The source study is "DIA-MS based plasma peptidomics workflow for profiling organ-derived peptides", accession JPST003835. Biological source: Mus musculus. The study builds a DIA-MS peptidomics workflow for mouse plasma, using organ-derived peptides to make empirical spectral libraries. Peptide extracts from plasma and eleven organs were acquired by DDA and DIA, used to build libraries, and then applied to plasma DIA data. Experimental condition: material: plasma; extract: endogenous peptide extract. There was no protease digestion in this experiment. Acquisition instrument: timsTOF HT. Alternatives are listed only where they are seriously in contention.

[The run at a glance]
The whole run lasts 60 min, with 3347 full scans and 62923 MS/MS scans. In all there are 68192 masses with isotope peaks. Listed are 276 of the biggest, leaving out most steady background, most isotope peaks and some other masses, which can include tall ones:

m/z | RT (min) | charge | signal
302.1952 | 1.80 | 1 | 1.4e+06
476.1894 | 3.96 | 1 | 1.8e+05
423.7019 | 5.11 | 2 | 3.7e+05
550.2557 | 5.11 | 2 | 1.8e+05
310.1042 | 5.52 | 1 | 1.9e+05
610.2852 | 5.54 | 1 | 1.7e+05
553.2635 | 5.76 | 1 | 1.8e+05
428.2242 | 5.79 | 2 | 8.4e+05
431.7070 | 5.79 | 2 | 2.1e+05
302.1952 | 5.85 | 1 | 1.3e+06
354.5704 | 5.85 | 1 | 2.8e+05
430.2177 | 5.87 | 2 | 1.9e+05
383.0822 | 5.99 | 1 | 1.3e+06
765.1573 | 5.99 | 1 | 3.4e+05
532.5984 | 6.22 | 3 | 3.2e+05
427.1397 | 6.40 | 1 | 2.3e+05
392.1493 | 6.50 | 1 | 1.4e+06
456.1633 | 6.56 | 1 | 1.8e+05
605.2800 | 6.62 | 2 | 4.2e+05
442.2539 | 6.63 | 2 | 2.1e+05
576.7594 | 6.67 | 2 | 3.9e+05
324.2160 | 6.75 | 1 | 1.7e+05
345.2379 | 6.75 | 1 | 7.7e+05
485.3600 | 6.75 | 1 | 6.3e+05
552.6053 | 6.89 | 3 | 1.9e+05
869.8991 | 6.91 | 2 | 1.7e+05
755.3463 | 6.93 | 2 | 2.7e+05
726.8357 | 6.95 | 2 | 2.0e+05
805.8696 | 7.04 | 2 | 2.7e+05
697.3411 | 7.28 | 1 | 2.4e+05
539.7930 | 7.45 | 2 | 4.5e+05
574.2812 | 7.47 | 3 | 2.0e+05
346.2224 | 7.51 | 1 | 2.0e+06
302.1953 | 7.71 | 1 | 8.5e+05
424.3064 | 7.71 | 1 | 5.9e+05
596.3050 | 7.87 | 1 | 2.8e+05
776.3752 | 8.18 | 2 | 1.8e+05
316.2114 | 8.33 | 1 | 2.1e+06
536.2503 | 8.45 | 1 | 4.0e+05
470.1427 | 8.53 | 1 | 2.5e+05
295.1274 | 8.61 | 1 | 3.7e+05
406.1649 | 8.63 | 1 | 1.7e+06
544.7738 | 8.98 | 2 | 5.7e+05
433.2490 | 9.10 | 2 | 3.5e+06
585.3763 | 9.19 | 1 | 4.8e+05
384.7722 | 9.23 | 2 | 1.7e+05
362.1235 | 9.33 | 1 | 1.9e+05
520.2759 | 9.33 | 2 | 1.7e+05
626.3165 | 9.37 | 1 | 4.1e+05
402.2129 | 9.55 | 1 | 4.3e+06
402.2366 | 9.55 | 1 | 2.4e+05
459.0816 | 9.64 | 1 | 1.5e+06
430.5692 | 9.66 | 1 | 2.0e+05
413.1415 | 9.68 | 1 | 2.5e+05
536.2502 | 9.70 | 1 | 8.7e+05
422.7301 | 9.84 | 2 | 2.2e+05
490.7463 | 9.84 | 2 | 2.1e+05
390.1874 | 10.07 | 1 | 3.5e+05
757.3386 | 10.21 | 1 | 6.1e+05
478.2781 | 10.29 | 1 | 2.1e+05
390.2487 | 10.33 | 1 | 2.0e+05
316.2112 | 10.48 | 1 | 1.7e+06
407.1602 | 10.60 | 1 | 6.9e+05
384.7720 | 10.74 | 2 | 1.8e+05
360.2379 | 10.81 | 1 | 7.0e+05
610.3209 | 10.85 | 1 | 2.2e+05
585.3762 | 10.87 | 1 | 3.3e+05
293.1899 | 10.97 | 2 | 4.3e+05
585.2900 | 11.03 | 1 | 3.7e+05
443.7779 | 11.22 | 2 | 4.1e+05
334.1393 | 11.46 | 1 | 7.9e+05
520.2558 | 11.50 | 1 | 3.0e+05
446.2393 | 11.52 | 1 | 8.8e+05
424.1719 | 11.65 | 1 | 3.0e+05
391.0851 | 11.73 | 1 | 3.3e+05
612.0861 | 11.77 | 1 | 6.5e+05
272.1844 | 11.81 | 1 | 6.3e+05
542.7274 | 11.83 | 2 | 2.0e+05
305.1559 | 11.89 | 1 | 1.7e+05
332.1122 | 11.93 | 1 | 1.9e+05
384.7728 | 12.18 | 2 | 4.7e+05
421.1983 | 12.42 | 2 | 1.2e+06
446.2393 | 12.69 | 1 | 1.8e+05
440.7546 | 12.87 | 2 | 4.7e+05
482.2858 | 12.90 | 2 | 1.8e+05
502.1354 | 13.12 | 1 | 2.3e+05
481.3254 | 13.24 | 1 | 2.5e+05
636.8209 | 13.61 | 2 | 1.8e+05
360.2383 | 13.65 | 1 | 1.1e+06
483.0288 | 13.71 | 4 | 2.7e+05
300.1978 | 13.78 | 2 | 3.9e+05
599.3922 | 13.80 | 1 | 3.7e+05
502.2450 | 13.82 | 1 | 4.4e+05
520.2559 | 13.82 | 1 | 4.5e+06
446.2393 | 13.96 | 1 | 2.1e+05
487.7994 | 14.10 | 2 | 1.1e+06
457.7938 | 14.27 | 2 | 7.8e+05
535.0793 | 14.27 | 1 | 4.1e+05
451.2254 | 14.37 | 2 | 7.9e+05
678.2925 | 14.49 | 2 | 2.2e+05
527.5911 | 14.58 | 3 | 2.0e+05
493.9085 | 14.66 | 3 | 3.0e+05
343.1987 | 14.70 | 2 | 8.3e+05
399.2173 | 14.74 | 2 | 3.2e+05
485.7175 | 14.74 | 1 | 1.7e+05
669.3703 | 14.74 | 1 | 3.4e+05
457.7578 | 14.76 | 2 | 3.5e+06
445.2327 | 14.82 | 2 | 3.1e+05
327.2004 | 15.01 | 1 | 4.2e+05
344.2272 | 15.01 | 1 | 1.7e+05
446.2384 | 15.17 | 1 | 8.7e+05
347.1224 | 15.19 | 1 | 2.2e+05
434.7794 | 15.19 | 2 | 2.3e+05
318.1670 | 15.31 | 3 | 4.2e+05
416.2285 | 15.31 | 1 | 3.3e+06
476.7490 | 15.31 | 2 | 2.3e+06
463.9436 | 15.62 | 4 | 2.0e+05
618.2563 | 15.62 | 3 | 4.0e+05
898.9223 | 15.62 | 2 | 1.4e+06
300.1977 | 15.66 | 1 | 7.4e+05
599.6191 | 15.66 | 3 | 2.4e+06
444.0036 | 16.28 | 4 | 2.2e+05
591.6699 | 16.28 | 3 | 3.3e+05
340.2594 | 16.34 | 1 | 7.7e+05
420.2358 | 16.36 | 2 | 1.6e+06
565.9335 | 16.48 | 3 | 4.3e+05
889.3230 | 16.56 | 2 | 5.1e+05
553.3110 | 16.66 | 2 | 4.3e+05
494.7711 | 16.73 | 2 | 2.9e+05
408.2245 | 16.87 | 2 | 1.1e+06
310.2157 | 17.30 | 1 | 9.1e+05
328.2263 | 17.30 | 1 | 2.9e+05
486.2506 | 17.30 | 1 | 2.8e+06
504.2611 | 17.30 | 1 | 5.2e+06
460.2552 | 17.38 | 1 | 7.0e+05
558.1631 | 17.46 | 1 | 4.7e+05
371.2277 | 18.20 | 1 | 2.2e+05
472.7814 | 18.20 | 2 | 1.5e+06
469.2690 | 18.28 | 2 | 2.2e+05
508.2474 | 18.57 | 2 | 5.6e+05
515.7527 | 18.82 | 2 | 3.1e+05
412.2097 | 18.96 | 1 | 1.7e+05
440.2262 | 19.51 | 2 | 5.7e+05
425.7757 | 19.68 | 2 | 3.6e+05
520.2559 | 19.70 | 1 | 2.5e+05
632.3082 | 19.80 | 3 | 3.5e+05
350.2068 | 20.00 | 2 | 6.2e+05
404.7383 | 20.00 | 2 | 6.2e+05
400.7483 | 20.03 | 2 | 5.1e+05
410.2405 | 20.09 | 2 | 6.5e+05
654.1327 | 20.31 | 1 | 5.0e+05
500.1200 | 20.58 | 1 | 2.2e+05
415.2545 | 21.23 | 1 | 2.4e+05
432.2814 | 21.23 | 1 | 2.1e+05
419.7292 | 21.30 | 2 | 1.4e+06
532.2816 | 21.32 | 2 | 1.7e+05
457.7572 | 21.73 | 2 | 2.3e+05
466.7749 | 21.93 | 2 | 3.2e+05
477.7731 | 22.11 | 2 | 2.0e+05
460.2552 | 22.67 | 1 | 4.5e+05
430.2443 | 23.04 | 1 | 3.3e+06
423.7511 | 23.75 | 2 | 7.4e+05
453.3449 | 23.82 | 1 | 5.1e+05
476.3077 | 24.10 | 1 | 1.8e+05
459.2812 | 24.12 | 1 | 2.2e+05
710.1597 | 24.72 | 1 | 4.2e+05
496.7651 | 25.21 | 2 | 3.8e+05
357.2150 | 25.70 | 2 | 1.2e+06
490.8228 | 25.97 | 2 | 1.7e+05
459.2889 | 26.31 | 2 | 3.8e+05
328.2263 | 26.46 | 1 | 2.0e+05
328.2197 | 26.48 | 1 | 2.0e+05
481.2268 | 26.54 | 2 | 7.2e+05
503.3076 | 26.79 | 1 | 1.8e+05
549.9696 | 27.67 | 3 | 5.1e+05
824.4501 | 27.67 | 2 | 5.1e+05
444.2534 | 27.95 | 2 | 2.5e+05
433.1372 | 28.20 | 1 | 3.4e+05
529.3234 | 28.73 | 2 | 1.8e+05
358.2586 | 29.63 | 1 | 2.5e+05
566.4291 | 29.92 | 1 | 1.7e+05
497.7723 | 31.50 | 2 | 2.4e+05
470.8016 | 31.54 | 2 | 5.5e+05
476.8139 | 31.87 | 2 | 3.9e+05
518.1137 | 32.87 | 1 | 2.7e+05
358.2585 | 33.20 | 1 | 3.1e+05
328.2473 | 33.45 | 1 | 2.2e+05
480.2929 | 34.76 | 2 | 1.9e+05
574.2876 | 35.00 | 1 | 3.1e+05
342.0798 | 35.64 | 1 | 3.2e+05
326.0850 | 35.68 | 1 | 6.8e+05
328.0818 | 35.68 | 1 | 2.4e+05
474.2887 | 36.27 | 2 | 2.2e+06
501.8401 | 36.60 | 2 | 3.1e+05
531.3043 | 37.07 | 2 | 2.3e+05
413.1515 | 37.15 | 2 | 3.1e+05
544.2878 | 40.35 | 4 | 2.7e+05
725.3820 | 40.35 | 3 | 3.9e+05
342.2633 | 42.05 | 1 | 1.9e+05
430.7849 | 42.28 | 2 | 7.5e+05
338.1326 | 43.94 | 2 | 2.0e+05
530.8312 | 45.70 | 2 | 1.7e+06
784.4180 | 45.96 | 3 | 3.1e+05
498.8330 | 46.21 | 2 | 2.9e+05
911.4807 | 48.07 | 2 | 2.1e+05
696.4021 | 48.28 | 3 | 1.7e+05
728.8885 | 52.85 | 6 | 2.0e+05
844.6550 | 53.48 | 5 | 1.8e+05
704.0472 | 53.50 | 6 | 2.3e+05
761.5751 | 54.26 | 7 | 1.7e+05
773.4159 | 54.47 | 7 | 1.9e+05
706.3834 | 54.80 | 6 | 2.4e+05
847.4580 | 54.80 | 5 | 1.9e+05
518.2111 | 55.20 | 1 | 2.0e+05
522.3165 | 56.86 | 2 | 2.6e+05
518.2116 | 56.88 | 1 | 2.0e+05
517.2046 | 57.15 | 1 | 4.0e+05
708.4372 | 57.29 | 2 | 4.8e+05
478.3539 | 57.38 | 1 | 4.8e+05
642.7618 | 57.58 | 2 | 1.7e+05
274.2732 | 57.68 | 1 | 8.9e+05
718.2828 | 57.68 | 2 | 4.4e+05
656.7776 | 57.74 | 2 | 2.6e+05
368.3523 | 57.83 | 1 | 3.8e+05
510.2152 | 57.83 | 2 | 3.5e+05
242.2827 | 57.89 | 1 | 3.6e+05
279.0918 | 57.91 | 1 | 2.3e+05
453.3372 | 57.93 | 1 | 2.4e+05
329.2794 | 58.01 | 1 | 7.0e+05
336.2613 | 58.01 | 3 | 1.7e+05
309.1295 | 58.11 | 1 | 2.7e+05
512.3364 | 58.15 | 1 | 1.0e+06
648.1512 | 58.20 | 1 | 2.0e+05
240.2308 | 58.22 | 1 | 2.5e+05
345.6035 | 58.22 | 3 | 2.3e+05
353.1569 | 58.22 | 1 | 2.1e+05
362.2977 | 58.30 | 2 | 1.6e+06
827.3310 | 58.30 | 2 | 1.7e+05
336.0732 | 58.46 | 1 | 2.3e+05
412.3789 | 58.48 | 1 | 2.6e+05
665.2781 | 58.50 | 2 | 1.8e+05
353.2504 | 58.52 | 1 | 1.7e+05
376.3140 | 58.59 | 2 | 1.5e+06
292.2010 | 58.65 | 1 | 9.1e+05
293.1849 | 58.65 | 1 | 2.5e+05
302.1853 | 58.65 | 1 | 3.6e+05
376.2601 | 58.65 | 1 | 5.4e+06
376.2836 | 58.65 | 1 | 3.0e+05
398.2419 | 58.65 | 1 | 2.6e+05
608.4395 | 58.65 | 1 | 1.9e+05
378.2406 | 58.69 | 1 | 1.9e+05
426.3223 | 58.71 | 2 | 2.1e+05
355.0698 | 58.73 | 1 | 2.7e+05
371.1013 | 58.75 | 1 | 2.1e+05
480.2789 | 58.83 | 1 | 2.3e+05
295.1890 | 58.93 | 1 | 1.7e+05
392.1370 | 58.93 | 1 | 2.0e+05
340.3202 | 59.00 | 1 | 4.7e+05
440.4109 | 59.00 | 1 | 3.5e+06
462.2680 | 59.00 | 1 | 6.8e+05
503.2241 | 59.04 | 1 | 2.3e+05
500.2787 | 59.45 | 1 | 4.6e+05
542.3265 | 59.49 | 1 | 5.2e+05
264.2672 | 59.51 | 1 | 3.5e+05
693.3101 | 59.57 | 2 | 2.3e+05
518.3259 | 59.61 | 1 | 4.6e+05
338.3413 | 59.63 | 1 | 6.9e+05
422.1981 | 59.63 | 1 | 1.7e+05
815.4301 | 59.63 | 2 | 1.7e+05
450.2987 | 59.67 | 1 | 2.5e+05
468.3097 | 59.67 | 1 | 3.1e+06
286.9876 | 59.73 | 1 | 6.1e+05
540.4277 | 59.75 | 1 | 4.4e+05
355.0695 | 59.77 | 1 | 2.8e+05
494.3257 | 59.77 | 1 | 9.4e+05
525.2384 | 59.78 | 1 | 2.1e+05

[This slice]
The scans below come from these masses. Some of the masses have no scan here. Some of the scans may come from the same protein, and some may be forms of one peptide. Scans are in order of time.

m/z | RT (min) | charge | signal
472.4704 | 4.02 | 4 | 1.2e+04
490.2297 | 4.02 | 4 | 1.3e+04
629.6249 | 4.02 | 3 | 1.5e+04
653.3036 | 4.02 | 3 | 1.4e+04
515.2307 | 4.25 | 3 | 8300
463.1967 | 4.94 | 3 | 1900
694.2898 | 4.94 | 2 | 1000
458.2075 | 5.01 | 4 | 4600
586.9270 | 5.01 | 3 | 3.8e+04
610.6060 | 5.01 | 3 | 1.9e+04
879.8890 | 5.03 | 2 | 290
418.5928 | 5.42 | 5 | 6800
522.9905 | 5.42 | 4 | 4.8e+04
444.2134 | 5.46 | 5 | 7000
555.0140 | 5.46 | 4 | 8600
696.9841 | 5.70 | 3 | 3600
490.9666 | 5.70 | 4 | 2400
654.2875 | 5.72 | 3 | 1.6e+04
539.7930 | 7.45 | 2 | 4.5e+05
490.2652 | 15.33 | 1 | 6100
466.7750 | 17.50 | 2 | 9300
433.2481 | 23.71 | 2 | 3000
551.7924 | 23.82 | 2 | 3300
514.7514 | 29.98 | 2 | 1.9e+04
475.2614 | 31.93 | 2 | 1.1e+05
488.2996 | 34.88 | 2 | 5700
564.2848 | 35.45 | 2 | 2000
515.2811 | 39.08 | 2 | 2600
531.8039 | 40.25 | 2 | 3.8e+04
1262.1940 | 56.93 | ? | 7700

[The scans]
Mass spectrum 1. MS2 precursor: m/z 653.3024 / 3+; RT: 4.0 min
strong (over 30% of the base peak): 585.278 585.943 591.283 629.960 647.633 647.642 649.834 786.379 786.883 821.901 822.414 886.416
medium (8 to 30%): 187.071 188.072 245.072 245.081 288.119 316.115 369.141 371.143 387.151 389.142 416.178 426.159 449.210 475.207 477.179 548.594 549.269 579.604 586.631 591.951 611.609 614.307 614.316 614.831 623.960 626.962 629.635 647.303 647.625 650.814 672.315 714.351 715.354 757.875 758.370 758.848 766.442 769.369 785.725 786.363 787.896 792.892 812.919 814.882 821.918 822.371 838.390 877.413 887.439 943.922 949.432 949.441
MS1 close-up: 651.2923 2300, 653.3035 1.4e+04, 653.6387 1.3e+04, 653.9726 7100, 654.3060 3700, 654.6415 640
Ions assigned:
614.32: y10^2+
649.83: y11^2+ +A
714.35: y12^2+ +E
757.88: y13^2+ +S
786.38: y14^2+ +G
821.90: y15^2+ +A
886.42: y16^2+ +E
591.28: y16^3+
943.92: y17^2+ +D
187.07: b2 +AD
316.12: b3 +E
387.15: b4 +A
877.41: y16-18^2+
369.14: b4-18
426.16: b5-18
288.12: a3
647.30: p-18^3+
647.63: p-17^3+
786.88: y14^2+ isotope
Rank 1: ADEAGSEAHREGETRNTK
Probability: 90%
Protein: Fibrinogen alpha chain (Fga, E9PV24)

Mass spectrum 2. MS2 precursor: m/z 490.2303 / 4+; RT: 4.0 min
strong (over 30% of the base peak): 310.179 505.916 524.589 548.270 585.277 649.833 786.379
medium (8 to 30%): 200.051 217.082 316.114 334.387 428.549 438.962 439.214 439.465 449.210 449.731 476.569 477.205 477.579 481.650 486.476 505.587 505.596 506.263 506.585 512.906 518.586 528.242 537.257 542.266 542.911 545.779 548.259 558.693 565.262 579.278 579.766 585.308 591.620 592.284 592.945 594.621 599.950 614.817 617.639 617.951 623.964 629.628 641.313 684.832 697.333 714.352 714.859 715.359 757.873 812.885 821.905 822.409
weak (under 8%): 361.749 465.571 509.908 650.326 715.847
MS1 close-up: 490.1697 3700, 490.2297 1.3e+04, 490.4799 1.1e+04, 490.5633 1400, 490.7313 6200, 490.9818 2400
The same neutral mass as scan 1, in a different charge state and at about the same time. The peaks in common include scan 1's b3, y11^2+, y12^2+, y13^2+, y14^2+ and y15^2+.
Ions assigned:
310.18: y5^2+
545.78: y9^2+
649.83: y11^2+ +AH
714.35: y12^2+ +E
476.57: y12^3+
757.87: y13^2+ +S
505.59: y13^3+
786.38: y14^2+ +G
524.59: y14^3+
821.91: y15^2+ +A
548.27: y15^3+
629.63: y17^3+ +DE
316.11: b3 +ADE
641.31: y11-17^2+
812.89: y15-18^2+
217.08: internal SE
714.86: y12^2+ isotope
715.36: y12^2+ 2nd isotope
822.41: y15^2+ isotope
Rank 1: ADEAGSEAHREGETRNTK
Probability: 90%
Protein: Fibrinogen alpha chain (Fga, E9PV24)

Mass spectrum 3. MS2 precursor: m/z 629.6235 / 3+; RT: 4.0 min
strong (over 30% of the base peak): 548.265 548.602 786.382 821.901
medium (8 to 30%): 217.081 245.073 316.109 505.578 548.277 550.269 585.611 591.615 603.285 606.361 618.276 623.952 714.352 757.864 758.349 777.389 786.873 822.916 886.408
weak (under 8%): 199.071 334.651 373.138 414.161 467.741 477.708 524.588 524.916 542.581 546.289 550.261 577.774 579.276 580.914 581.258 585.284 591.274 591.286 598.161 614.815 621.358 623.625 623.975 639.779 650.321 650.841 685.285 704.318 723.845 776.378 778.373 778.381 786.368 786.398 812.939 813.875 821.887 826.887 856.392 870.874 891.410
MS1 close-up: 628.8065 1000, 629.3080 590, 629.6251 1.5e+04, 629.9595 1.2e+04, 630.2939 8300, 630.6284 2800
Relative to scan 1, this peptide measures about 71.04 Da lighter. Shared peaks include scan 1's y12^2+, y13^2+, y14^2+, y15^2+, y16^2+ and y16^3+. Shifted by that mass: that scan's b3 to 245.07 (b2 here), b4 to 316.11 (b3 here).
Ions assigned:
467.74: y8^2+
714.35: y12^2+
757.86: y13^2+ +S
786.38: y14^2+ +G
524.59: y14^3+
821.90: y15^2+ +A
548.27: y15^3+
886.41: y16^2+ +E
591.29: y16^3+
245.07: b2 +DE
316.11: b3 +A
373.14: b4 +G
685.29: b13^2+
870.87: b16^2+ +RNT
777.39: y14-18^2+
217.08: a2
623.63: p-18^3+
623.95: p-17^3+
548.60: y15^3+ isotope
Rank 1: DEAGSEAHREGETRNTK
Probability: 99%
Protein: Fibrinogen alpha chain (Fga, E9PV24)

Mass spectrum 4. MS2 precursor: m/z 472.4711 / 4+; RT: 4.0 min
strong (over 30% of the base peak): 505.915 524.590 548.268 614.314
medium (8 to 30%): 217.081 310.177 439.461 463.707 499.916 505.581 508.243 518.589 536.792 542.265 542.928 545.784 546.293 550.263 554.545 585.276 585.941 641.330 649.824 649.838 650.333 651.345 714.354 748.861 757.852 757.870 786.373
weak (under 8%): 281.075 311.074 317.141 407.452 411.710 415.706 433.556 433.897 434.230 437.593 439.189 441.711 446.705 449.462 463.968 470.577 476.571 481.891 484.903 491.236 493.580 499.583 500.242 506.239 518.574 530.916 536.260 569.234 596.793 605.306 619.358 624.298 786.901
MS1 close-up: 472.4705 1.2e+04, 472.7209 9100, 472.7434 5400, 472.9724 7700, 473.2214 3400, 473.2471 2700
Same neutral mass as scan 3, in a different charge state and at about the same time. The peaks in common include scan 3's y12^2+, y13^2+, y14^2+, y14^3+ and y15^3+.
Ions assigned:
619.36: y5
310.18: y5^2+
545.78: y9^2+
614.31: y10^2+ +H
649.84: y11^2+ +A
433.56: y11^3+
714.35: y12^2+ +E
476.57: y12^3+
757.87: y13^2+ +S
505.58: y13^3+
786.37: y14^2+ +G
524.59: y14^3+
548.27: y15^3+ +A
605.31: y10-18^2+
748.86: y13-18^2+
217.08: a2
505.92: y13^3+ isotope
Rank 1: DEAGSEAHREGETRNTK
Probability: 99%
Protein: Fibrinogen alpha chain (Fga, E9PV24)

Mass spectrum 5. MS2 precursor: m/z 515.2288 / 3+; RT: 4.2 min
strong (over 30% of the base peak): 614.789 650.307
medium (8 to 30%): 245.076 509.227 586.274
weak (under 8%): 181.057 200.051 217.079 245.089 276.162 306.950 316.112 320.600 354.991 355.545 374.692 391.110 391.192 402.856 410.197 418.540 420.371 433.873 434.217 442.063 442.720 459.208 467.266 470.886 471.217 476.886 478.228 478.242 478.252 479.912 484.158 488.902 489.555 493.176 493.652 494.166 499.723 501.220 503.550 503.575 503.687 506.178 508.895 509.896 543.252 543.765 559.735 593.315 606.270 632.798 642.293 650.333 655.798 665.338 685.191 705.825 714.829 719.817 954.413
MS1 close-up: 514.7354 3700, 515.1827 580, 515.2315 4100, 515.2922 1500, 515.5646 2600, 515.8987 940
Relative to scan 3, the neutral mass is about 343.18 Da lighter. The peaks in common include scan 3's b2 and b3. Moved by the same mass, divided by the ion's charge: scan 3's y13^2+ to 586.27 (y10^2+ here), y14^2+ to 614.79 (y11^2+ here), y15^2+ to 650.31 (y12^2+ here), y15^3+ to 433.87 (y12^3+ here), y16^2+ to 714.83 (y13^2+ here).
Ions assigned:
276.16: y2 +TR
442.72: y7^2+
478.24: y8^2+ +A
586.27: y10^2+ +SE
614.79: y11^2+ +G
650.31: y12^2+ +A
433.87: y12^3+
714.83: y13^2+ +E
476.89: y13^3+
245.08: b2 +DE
316.11: b3 +A
606.27: y11-17^2+
705.83: y13-18^2+
217.08: a2
509.23: p-18^3+
Rank 1: DEAGSEAHREGETR
Probability: 99%
Protein: Fibrinogen alpha chain (Fga, E9PV24)

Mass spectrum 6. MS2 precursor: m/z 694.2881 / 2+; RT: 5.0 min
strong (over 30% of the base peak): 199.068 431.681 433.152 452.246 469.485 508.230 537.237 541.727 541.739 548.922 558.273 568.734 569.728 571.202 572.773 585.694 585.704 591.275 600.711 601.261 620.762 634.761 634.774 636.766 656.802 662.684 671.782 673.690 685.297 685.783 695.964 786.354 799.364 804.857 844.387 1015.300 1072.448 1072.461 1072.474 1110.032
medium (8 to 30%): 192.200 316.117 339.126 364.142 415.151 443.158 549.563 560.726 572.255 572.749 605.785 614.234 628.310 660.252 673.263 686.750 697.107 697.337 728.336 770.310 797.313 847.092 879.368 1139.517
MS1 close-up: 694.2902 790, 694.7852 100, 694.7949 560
Relative to scan 5, the neutral mass is about 156.10 Da lighter. Recurring here: scan 5's b3. Shifted by that mass, divided by the ion's charge: that scan's y10^2+ to 508.23 (y9^2+ here), y12^2+ to 572.26 (y11^2+ here), y13^2+ to 636.77 (y12^2+ here).
Ions assigned:
591.28: y5
728.34: y6 +H
799.36: y7 +A
508.23: y9^2+ +SE
1072.46: y10 +G
572.26: y11^2+ +A
636.77: y12^2+ +E
316.12: b3 +DEA
660.25: b7
797.31: b8 +H
541.73: b10^2+ +RE
634.76: b12^2+ +GE
571.20: b6-18
685.30: p-18^2+
685.78: p-17^2+
Rank 1: DEAGSEAHREGET
Probability: 99%
Protein: Fibrinogen alpha chain (Fga, E9PV24)

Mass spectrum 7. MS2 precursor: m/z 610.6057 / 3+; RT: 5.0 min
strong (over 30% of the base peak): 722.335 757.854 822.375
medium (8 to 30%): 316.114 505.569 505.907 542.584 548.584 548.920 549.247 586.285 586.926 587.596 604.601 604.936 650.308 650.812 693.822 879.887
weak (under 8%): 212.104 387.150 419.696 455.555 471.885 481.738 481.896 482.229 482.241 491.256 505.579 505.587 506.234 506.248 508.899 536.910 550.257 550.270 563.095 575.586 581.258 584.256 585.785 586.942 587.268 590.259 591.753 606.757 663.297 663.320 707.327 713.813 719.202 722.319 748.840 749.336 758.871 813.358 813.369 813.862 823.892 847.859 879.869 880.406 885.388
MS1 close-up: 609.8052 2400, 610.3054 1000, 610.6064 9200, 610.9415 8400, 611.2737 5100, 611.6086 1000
Relative to scan 1, this peptide measures about 128.09 Da lighter. Shared peaks include that scan's b3 and b4. Moved by the same mass, divided by the ion's charge: scan 1's y10^2+ to 550.27 (y9^2+ here), y11^2+ to 585.79 (y10^2+ here), y12^2+ to 650.31 (y11^2+ here), y13^2+ to 693.82 (y12^2+ here), y14^2+ to 722.34 (y13^2+ here).
Ions assigned:
491.26: y4
481.74: y8^2+
550.27: y9^2+ +H
585.79: y10^2+ +A
650.31: y11^2+ +E
693.82: y12^2+ +S
722.34: y13^2+ +G
757.85: y14^2+ +A
505.57: y14^3+
822.38: y15^2+ +E
548.58: y15^3+
879.89: y16^2+ +D
586.93: y16^3+
316.11: b3 +ADE
387.15: b4 +A
748.84: y14-18^2+
749.34: y14-17^2+
813.37: y15-18^2+
813.86: y15-17^2+
604.60: p-18^3+
604.94: p-17^3+
505.91: y14^3+ isotope
548.92: y15^3+ isotope
650.81: y11^2+ isotope
Rank 1: ADEAGSEAHREGETRNT
Probability: 99%
Protein: Fibrinogen alpha chain (Fga, E9PV24)

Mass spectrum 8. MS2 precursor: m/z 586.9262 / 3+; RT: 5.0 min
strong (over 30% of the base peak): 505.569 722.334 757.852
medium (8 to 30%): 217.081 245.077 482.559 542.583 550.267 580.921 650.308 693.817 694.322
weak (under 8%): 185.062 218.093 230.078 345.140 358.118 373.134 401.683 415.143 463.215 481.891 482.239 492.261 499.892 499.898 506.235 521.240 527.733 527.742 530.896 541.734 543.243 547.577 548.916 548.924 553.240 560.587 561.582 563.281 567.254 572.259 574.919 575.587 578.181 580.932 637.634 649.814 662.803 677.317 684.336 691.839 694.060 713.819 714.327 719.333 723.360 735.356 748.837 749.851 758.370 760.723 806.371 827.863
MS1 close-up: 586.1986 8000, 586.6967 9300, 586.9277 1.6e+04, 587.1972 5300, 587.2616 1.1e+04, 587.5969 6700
Relative to scan 7, this peptide measures about 71.04 Da lighter. Shared peaks include scan 7's y9^2+, y11^2+, y12^2+, y13^2+, y14^2+ and y14^3+. Shifted by that mass: that scan's b3 to 245.08 (b2 here).
Ions assigned:
677.32: y6
806.37: y7 +E
550.27: y9^2+ +HR
650.31: y11^2+ +EA
693.82: y12^2+ +S
722.33: y13^2+ +G
481.89: y13^3+
757.85: y14^2+ +A
505.57: y14^3+
245.08: b2 +DE
373.13: b4 +AG
541.73: b10^2+
713.82: y13-17^2+
748.84: y14-18^2+
217.08: a2
345.14: a4
580.92: p-18^3+
Rank 1: DEAGSEAHREGETRNT
Probability: 90%
Protein: Fibrinogen alpha chain (Fga, E9PV24)

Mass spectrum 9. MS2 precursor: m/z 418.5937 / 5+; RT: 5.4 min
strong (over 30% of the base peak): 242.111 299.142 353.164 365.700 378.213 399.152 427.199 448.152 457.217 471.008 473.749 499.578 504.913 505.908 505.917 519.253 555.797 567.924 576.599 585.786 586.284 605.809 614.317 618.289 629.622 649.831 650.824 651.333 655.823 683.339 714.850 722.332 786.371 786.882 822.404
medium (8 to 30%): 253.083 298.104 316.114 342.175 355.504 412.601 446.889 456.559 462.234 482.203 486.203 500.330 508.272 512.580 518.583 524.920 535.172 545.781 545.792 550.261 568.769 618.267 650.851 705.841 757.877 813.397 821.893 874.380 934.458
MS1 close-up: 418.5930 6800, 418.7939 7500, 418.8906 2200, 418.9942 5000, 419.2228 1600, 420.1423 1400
Against scan 2, the neutral mass is about 131.04 Da heavier. Shared peaks include scan 2's y9^2+, y11^2+, y13^2+, y14^2+, y15^2+ and y17^3+.
Ions assigned:
934.46: y8
545.78: y9^2+ +R
614.32: y10^2+ +H
649.83: y11^2+ +A
757.88: y13^2+ +SE
786.37: y14^2+ +G
821.89: y15^2+ +A
629.62: y17^3+ +DE
365.70: y6-18^2+
605.81: y10-17^2+
705.84: y12-17^2+
813.40: y15-17^2+
Rank 1: MADEAGSEAHREGETRNTK
Probability: 90%
Protein: Fibrinogen alpha chain (Fga, E9PV24)

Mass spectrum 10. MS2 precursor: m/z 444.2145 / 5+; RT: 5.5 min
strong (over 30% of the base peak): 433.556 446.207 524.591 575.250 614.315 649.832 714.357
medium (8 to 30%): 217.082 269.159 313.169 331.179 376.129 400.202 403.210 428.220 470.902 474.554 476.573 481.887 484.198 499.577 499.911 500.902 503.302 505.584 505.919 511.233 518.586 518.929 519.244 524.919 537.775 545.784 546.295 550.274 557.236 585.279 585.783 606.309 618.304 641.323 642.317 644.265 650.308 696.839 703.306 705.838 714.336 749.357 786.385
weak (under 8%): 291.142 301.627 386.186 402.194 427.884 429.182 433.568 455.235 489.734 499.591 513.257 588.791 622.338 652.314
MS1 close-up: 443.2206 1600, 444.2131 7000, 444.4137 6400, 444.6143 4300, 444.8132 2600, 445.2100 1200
Compared with scan 9, this peptide measures about 128.10 Da heavier. The peaks in common include that scan's y9^2+, y10^2+, y11^2+ and y14^2+.
Ions assigned:
403.21: y7^2+
545.78: y9^2+ +RE
614.32: y10^2+ +H
649.83: y11^2+ +A
433.56: y11^3+
714.36: y12^2+ +E
476.57: y12^3+
505.58: y13^3+ +S
786.39: y14^2+ +G
524.59: y14^3+
331.18: b3 +KMA
446.21: b4 +D
575.25: b5 +E
703.31: b7 +AG
641.32: y11-17^2+
705.84: y12-17^2+
749.36: y13-17^2+
313.17: b3-18
429.18: b4-17
557.24: b5-18
217.08: internal SE
505.92: y13^3+ isotope
Rank 1: KMADEAGSEAHREGETRNTK
Probability: 99%
Protein: Fibrinogen alpha chain (Fga, E9PV24)

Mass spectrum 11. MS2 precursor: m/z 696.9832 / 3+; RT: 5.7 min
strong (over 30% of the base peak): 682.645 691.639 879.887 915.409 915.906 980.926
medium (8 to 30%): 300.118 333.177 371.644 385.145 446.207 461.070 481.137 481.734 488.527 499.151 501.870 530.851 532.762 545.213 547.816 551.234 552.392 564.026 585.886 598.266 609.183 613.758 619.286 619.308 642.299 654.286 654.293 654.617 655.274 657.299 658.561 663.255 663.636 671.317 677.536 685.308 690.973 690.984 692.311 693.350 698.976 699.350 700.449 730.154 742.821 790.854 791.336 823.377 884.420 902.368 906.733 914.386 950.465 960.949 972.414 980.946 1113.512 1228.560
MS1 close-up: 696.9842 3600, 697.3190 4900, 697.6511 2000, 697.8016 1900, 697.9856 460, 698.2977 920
Ions assigned:
481.73: y8^2+
879.89: y16^2+
915.41: y17^2+ +A
980.93: y18^2+ +M
654.29: y18^3+
446.21: b4
642.30: b12^2+
685.31: b7-18
902.37: b9-17
972.41: b10-18
790.85: b15-18^2+
791.34: b15-17^2+
690.98: p-18^3+
654.62: y18^3+ isotope
915.91: y17^2+ isotope
Rank 1: KMADEAGSEAHREGETRNT
Probability: 90%
Protein: Fibrinogen alpha chain (Fga, E9PV24)

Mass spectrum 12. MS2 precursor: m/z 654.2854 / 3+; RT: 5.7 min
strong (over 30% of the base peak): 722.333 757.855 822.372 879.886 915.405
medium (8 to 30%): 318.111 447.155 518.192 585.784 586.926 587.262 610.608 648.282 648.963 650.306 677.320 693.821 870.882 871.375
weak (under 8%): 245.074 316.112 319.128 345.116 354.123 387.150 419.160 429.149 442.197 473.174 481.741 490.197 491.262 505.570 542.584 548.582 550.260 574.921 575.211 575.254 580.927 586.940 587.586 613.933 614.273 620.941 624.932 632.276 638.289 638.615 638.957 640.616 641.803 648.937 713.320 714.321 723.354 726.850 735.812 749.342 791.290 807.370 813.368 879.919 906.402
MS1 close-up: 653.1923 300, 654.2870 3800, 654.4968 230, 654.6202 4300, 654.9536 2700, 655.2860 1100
Compared with scan 11, the neutral mass is about 128.09 Da lighter. The peaks in common include that scan's y8^2+, y16^2+ and y17^2+. Shifted by that mass: scan 11's b4 to 318.11 (b3 here).
Ions assigned:
491.26: y4
677.32: y6 +GE
481.74: y8^2+ +RE
550.26: y9^2+ +H
585.78: y10^2+ +A
650.31: y11^2+ +E
693.82: y12^2+ +S
722.33: y13^2+ +G
757.86: y14^2+ +A
822.37: y15^2+ +E
548.58: y15^3+
879.89: y16^2+ +D
586.93: y16^3+
915.41: y17^2+ +A
610.61: y17^3+
318.11: b3 +MAD
447.16: b4 +E
518.19: b5 +A
575.21: b6 +G
791.29: b8 +SE
713.32: y13-18^2+
749.34: y14-17^2+
813.37: y15-18^2+
870.88: y16-18^2+
871.38: y16-17^2+
906.40: y17-18^2+
429.15: b4-18
419.16: a4
490.20: a5
648.28: p-18^3+
316.11: internal ADE
387.15: internal ADEA
587.26: y16^3+ isotope
Rank 1: MADEAGSEAHREGETRNT
Probability: 99%
Protein: Fibrinogen alpha chain (Fga, E9PV24)

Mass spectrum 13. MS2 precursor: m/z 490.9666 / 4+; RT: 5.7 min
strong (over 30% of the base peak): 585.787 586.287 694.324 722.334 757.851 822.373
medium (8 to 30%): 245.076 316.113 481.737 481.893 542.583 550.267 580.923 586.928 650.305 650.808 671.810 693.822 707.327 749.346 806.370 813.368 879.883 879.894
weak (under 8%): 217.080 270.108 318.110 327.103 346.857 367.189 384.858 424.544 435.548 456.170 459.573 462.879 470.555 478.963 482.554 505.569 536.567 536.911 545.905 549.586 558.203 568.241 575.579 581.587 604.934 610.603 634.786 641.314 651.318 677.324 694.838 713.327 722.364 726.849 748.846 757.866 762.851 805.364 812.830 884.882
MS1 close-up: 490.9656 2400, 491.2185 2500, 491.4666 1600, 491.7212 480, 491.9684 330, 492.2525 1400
Same neutral mass as scan 12, at another charge and at about the same time. Recurring here: that scan's y11^2+, y12^2+, y13^2+, y14^2+, y15^2+, y16^2+, y16^3+ and y17^3+.
Ions assigned:
677.32: y6
806.37: y7 +E
481.74: y8^2+ +R
550.27: y9^2+ +H
585.79: y10^2+ +A
650.31: y11^2+ +E
693.82: y12^2+ +S
462.88: y12^3+
722.33: y13^2+ +G
481.89: y13^3+
757.85: y14^2+ +A
505.57: y14^3+
822.37: y15^2+ +E
879.88: y16^2+ +D
586.93: y16^3+
610.60: y17^3+ +A
318.11: b3 +MAD
217.08: y2-17
713.33: y13-18^2+
748.85: y14-18^2+
749.35: y14-17^2+
813.37: y15-18^2+
245.08: internal DE
316.11: internal ADE
586.29: y10^2+ isotope
694.32: y12^2+ isotope
Rank 1: MADEAGSEAHREGETRNT
Probability: 99%
Protein: Fibrinogen alpha chain (Fga, E9PV24)

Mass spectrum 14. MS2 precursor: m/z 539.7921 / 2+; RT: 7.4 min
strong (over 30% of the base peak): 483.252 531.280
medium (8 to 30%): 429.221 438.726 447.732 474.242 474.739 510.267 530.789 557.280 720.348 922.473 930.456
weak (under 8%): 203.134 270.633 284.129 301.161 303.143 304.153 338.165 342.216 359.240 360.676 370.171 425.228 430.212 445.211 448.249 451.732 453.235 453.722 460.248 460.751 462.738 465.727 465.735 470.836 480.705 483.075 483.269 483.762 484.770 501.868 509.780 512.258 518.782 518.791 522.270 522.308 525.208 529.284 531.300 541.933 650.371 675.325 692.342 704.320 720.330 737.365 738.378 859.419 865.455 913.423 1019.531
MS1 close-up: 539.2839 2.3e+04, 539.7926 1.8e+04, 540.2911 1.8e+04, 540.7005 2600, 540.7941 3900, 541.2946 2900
Ions assigned:
359.24: y3 +RAL
522.31: y4 +Y
650.37: y5 +Q
865.46: y7 +SQ
922.47: y8 +G
301.16: b3 +RGS
429.22: b4 +Q
557.28: b5 +Q
720.35: b6 +Y
360.68: b6^2+
438.73: b7^2+ +R
474.24: b8^2+ +A
342.22: y3-17
453.24: y8-17^2+
270.63: b5-17^2+
859.42: b7-17
430.21: b7-17^2+
930.46: b8-17
465.73: b8-17^2+
529.28: a5
530.79: p-18^2+
531.28: p-17^2+
Rank 1: RGSQQYRAL
Probability: 99%
Protein: Tubulin beta-5 chain (Tubb5, P99024) (or a close relative)

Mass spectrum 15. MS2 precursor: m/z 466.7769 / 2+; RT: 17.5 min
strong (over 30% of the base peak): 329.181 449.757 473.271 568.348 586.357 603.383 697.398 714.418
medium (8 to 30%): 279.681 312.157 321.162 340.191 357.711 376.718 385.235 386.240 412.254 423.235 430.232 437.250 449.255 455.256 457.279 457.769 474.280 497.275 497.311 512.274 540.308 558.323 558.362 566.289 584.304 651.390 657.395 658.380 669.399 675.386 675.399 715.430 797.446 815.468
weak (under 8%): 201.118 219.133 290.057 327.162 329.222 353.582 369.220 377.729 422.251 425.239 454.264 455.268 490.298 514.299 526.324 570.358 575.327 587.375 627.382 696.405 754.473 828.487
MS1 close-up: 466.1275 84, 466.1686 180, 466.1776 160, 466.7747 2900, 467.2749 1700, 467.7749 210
Ions assigned:
219.13: y2 +TV
675.40: y6
386.24: b4
473.27: b5 +S
586.36: b6 +L
714.42: b7 +Q
357.71: b7^2+
815.47: b8 +T
329.18: y3-18
657.40: y6-18
658.38: y6-17
828.49: y8-17
369.22: b4-17
455.26: b5-18
568.35: b6-18
696.41: b7-18
697.40: b7-17
797.45: b8-18
558.36: a6
457.77: p-18^2+
430.23: internal SLQT
457.28: internal KSLQ
Rank 1: SGLKSLQTV
Probability: 95%
Protein: Apoptosis inhibitor 5 (Api5, O35841)

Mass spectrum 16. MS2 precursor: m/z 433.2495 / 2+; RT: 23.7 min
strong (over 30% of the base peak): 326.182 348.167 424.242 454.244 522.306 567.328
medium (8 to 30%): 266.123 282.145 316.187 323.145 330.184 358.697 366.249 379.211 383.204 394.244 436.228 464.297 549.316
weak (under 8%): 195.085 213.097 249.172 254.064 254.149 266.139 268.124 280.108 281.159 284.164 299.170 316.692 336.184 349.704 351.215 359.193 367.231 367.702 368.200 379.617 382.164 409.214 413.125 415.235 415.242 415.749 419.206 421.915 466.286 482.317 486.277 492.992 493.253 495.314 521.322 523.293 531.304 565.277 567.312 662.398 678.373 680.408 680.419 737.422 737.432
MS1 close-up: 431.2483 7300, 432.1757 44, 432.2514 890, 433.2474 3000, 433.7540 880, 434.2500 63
Ions assigned:
326.18: y3 +HGL
383.20: y4 +G
454.24: y5 +A
567.33: y6 +L
284.16: y6^2+
680.41: y7 +L
737.43: y8 +G
299.17: b3 +QGL
367.70: b8^2+
281.16: b3-18
282.15: b3-17
394.24: b4-18
522.31: b6-18
523.29: b6-17
330.18: b7-18^2+
358.70: b8-18^2+
359.19: b8-17^2+
424.24: p-18^2+
266.12: internal AGH
323.15: internal AGHG
379.21: internal LAGH
Rank 1: QGLLAGHGL
Probability: 95%
Protein: Glycolipid transfer protein domain-containing protein 2 (Gltpd2, Q8K0R6)

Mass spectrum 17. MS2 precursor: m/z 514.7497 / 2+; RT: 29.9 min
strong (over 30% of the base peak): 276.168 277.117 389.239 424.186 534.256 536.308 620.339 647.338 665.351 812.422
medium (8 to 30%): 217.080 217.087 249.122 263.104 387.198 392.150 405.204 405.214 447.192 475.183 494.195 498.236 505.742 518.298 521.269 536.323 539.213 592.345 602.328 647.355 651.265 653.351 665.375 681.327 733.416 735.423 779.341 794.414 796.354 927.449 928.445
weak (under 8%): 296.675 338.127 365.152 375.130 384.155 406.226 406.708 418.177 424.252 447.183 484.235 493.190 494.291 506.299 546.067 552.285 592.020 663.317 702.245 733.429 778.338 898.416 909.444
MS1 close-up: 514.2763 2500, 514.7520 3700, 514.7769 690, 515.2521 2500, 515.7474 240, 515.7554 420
Ions assigned:
389.24: y3 +KEL
536.31: y4 +F
665.35: y5 +E
812.42: y6 +F
406.71: y6^2+
927.45: y7 +D
217.08: b2 +TD
493.19: b4 +FE
518.30: y4-18
647.34: y5-18
794.41: y6-18
909.44: y7-18
475.18: b4-18
505.74: p-18^2+
405.21: internal EFK
424.19: internal FEF
534.26: internal EFKE
539.21: internal DFEF
552.29: internal FEFK
928.45: y7 isotope
Rank 1: TDFEFKEL
Probability: 99%
Protein: MOB kinase activator 2 (Mob2, Q8VI63)

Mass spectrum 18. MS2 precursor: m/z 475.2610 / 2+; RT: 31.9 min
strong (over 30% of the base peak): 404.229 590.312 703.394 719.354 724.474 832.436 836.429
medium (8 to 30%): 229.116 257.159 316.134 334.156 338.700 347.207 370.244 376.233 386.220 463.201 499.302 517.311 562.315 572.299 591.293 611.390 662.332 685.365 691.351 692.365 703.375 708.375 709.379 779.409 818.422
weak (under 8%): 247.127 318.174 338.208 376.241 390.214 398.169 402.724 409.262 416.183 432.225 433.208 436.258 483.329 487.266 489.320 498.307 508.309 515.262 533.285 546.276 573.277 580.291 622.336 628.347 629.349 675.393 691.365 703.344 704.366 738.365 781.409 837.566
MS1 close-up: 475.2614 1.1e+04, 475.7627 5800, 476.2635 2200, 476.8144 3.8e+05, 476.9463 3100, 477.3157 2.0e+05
Ions assigned:
247.13: y2 +EV
433.21: y3 +W
708.38: y5 +KF
779.41: y6 +A
390.21: y6^2+
836.43: y7 +G
370.24: b4
517.31: b5 +F
703.39: b6 +W
832.44: b7 +E
229.12: y2-18
691.35: y5-17
818.42: y7-18
499.30: b5-18
489.32: a5
675.39: a6
257.16: internal GAK
347.21: internal AKF
404.23: internal GAKF
463.20: internal FWE
533.29: internal AKFW
591.29: internal KFWE
Rank 1: IGAKFWEV
Probability: 99%
Protein: Tubulin beta-5 chain (Tubb5, P99024) (or a close relative)

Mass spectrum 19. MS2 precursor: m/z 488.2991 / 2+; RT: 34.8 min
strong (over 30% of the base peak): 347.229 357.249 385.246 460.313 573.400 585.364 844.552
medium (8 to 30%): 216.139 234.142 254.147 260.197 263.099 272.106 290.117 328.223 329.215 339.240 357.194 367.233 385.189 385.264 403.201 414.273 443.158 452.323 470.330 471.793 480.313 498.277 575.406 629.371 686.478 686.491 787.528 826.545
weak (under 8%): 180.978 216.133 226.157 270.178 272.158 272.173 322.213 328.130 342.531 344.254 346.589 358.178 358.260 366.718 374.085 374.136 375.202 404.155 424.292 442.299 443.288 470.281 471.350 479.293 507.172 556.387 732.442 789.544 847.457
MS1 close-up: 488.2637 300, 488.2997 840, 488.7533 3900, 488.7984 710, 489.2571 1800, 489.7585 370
Ions assigned:
260.20: y2 +KI
347.23: y3 +S
460.31: y4 +I
573.40: y5 +L
686.48: y6 +L
787.53: y7 +T
844.55: y8 +G
290.12: b3 +MGT
403.20: b4 +L
629.37: b6 +LI
329.22: y3-18
442.30: y4-18
443.29: y4-17
385.26: y7-18^2+
826.55: y8-18
272.11: b3-18
385.19: b4-18
498.28: b5-18
479.29: p-18^2+
216.13: internal SK
272.16: internal GTL
328.22: internal TLL
385.25: internal GTLL
Rank 1: MGTLLISKI
Probability: 99%
Protein: Tubulin beta-5 chain (Tubb5, P99024) (or a close relative)
Looks chimeric with: EDFDLPKL (2+), giving y3 357.25, b4 507.17, y5 585.36, y7 847.46

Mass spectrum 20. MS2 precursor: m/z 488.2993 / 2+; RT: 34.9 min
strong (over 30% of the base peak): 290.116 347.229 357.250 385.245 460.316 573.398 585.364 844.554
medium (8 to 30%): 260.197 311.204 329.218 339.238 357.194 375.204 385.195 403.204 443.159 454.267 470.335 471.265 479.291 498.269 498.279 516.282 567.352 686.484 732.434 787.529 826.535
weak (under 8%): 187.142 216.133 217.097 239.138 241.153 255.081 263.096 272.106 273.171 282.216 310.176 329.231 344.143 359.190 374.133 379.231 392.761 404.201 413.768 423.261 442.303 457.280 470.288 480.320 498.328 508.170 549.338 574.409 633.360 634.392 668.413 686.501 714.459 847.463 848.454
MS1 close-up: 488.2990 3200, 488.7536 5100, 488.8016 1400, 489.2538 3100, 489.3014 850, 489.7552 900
The same precursor as scan 19 and at about the same time. Shared peaks include scan 19's b4, y2, y3, y4, y5, y6, y7 and y8.
Ions assigned:
260.20: y2 +KI
347.23: y3 +S
460.32: y4 +I
573.40: y5 +L
686.48: y6 +L
787.53: y7 +T
844.55: y8 +G
290.12: b3 +MGT
403.20: b4 +L
516.28: b5 +L
329.22: y3-18
442.30: y4-18
826.54: y8-18
413.77: y8-18^2+
272.11: b3-18
385.20: b4-18
498.28: b5-18
375.20: a4
479.29: p-18^2+
216.13: internal SK
385.25: internal GTLL
Rank 1: MGTLLISKI
Probability: 99%
Protein: Tubulin beta-5 chain (Tubb5, P99024) (or a close relative)
Looks chimeric with: EDFDLPKL (2+), giving y3 357.25, y4 470.34, y5 585.36, y6 732.43

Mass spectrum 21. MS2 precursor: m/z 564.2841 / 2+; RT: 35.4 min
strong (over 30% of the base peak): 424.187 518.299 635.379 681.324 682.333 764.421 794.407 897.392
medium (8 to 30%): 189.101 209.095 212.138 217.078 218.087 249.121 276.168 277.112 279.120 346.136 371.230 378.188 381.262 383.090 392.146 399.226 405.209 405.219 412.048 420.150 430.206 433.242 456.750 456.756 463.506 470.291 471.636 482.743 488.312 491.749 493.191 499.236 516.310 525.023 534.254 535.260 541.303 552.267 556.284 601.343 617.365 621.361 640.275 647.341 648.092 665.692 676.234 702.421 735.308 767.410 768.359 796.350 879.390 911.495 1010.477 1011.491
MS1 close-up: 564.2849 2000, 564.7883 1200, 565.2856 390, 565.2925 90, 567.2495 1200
Compared with scan 17, the neutral mass is about 99.07 Da heavier. The peaks in common include that scan's b2 and b4. Shifted by that mass: scan 17's y3 to 488.31 (y4 here), y4 to 635.38 (y5 here), y5 to 764.42 (y6 here), y6 to 911.50 (y7 here).
Ions assigned:
488.31: y4
635.38: y5 +F
764.42: y6 +E
911.50: y7 +F
217.08: b2 +TD
493.19: b4 +FE
768.36: b6 +FK
897.39: b7 +E
1010.48: b8 +L
470.29: y4-18
617.37: y5-18
346.14: b3-18
879.39: b7-18
371.23: internal KEL
392.15: internal DFE
424.19: internal FEF
518.30: internal FKEL
534.25: internal EFKE
Rank 1: TDFEFKELV
Probability: 99%
Protein: MOB kinase activator 2 (Mob2, Q8VI63)

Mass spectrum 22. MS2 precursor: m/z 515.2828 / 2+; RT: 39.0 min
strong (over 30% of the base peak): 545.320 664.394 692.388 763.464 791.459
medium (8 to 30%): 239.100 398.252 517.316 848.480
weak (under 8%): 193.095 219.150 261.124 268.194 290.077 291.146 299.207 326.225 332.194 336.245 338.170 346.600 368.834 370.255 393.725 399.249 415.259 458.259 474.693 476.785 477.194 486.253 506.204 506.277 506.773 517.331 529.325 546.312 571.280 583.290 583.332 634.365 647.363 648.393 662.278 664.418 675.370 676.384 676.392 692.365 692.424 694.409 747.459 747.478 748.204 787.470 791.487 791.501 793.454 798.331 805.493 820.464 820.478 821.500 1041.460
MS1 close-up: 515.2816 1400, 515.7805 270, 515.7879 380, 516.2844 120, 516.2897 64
Ions assigned:
239.10: y2 +GY
338.17: y3 +V
398.25: b4
545.32: b5 +F
692.39: b6 +F
791.46: b7 +V
848.48: b8 +G
675.37: b6-17
370.26: a4
664.39: a6
763.46: a7
820.48: a8
506.28: p-18^2+
506.77: p-17^2+
Rank 1: RGLAFFVGY
Probability: 99%
Protein: Microsomal glutathione S-transferase 1 (Mgst1, Q91VS7)

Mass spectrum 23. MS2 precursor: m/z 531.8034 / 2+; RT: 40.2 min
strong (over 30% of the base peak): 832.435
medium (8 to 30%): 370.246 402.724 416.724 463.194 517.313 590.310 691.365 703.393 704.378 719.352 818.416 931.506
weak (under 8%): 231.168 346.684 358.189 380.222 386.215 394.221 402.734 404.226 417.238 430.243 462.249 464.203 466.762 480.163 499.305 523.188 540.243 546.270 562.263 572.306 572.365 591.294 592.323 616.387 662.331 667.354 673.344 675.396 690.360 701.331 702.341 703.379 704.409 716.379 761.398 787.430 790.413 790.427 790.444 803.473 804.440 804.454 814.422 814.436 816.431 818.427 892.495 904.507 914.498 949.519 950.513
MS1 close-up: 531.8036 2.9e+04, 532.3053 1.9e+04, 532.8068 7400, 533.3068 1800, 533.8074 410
Relative to scan 18, this peptide measures about 113.08 Da heavier. Recurring here: that scan's b4, b5, b6 and b7. Shifted by that mass: that scan's y6 to 892.50 (y7 here), y7 to 949.52 (y8 here).
Ions assigned:
231.17: y2 +VI
892.50: y7
949.52: y8 +G
370.25: b4
517.31: b5 +F
703.39: b6 +W
832.44: b7 +E
416.72: b7^2+
931.51: b8 +V
804.44: y6-17
402.72: y6-17^2+
499.31: b5-18
814.42: b7-18
675.40: a6
462.25: internal KFW
562.26: internal FWEV
591.29: internal KFWE
Rank 1: IGAKFWEVI
Probability: 99%
Protein: Tubulin beta-5 chain (Tubb5, P99024) (or a close relative)

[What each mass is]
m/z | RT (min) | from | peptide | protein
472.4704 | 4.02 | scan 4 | DEAGSEAHREGETRNTK | Fga
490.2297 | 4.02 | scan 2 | ADEAGSEAHREGETRNTK | Fga
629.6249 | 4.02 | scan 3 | DEAGSEAHREGETRNTK | Fga
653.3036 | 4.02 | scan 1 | ADEAGSEAHREGETRNTK | Fga
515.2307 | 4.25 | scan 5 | DEAGSEAHREGETR | Fga
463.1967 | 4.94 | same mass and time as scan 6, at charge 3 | DEAGSEAHREGET | Fga
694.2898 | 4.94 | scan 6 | DEAGSEAHREGET | Fga
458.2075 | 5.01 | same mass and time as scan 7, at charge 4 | ADEAGSEAHREGETRNT | Fga
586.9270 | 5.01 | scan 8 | DEAGSEAHREGETRNT | Fga
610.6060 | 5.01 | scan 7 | ADEAGSEAHREGETRNT | Fga
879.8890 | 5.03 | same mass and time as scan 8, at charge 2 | DEAGSEAHREGETRNT | Fga
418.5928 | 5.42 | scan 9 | MADEAGSEAHREGETRNTK | Fga
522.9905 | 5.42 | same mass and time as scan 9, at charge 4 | MADEAGSEAHREGETRNTK | Fga
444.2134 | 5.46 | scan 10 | KMADEAGSEAHREGETRNTK | Fga
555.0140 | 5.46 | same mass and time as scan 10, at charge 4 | KMADEAGSEAHREGETRNTK | Fga
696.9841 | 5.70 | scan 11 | KMADEAGSEAHREGETRNT | Fga
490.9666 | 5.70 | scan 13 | MADEAGSEAHREGETRNT | Fga
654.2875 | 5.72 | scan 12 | MADEAGSEAHREGETRNT | Fga
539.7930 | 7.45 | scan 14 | RGSQQYRAL | Tubb5 (or a close relative)
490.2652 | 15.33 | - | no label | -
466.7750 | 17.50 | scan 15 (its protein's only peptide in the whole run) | SGLKSLQTV | Api5 (rests on one peptide)
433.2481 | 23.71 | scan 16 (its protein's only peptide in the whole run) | QGLLAGHGL | Gltpd2 (rests on one peptide)
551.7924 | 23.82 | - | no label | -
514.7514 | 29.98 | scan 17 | TDFEFKEL | Mob2
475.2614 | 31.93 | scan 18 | IGAKFWEV | Tubb5 (or a close relative)
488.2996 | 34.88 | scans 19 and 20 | MGTLLISKI | Tubb5 (or a close relative)
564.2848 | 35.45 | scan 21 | TDFEFKELV | Mob2
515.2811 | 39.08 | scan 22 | RGLAFFVGY | Mgst1
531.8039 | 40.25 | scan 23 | IGAKFWEVI | Tubb5 (or a close relative)
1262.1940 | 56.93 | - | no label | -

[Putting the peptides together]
- Scans 1, 2, 3, 4, 5, 6, 7, 8, 9, 10, 11, 12 and 13: 10 peptides of Fibrinogen alpha chain (Fga, E9PV24). These scans cover residues 524-543 of its 789 residues.
- Scans 14, 18, 19, 20 and 23: 4 peptides of Tubulin beta-5 chain (Tubb5, P99024). These scans cover residues 16-24, 147-155 and 276-284 of its 444 residues. Each could also come from a close relative.
- Scans 17 and 21: 2 peptides of MOB kinase activator 2 (Mob2, Q8VI63). These scans cover residues 36-44 of its 235 residues.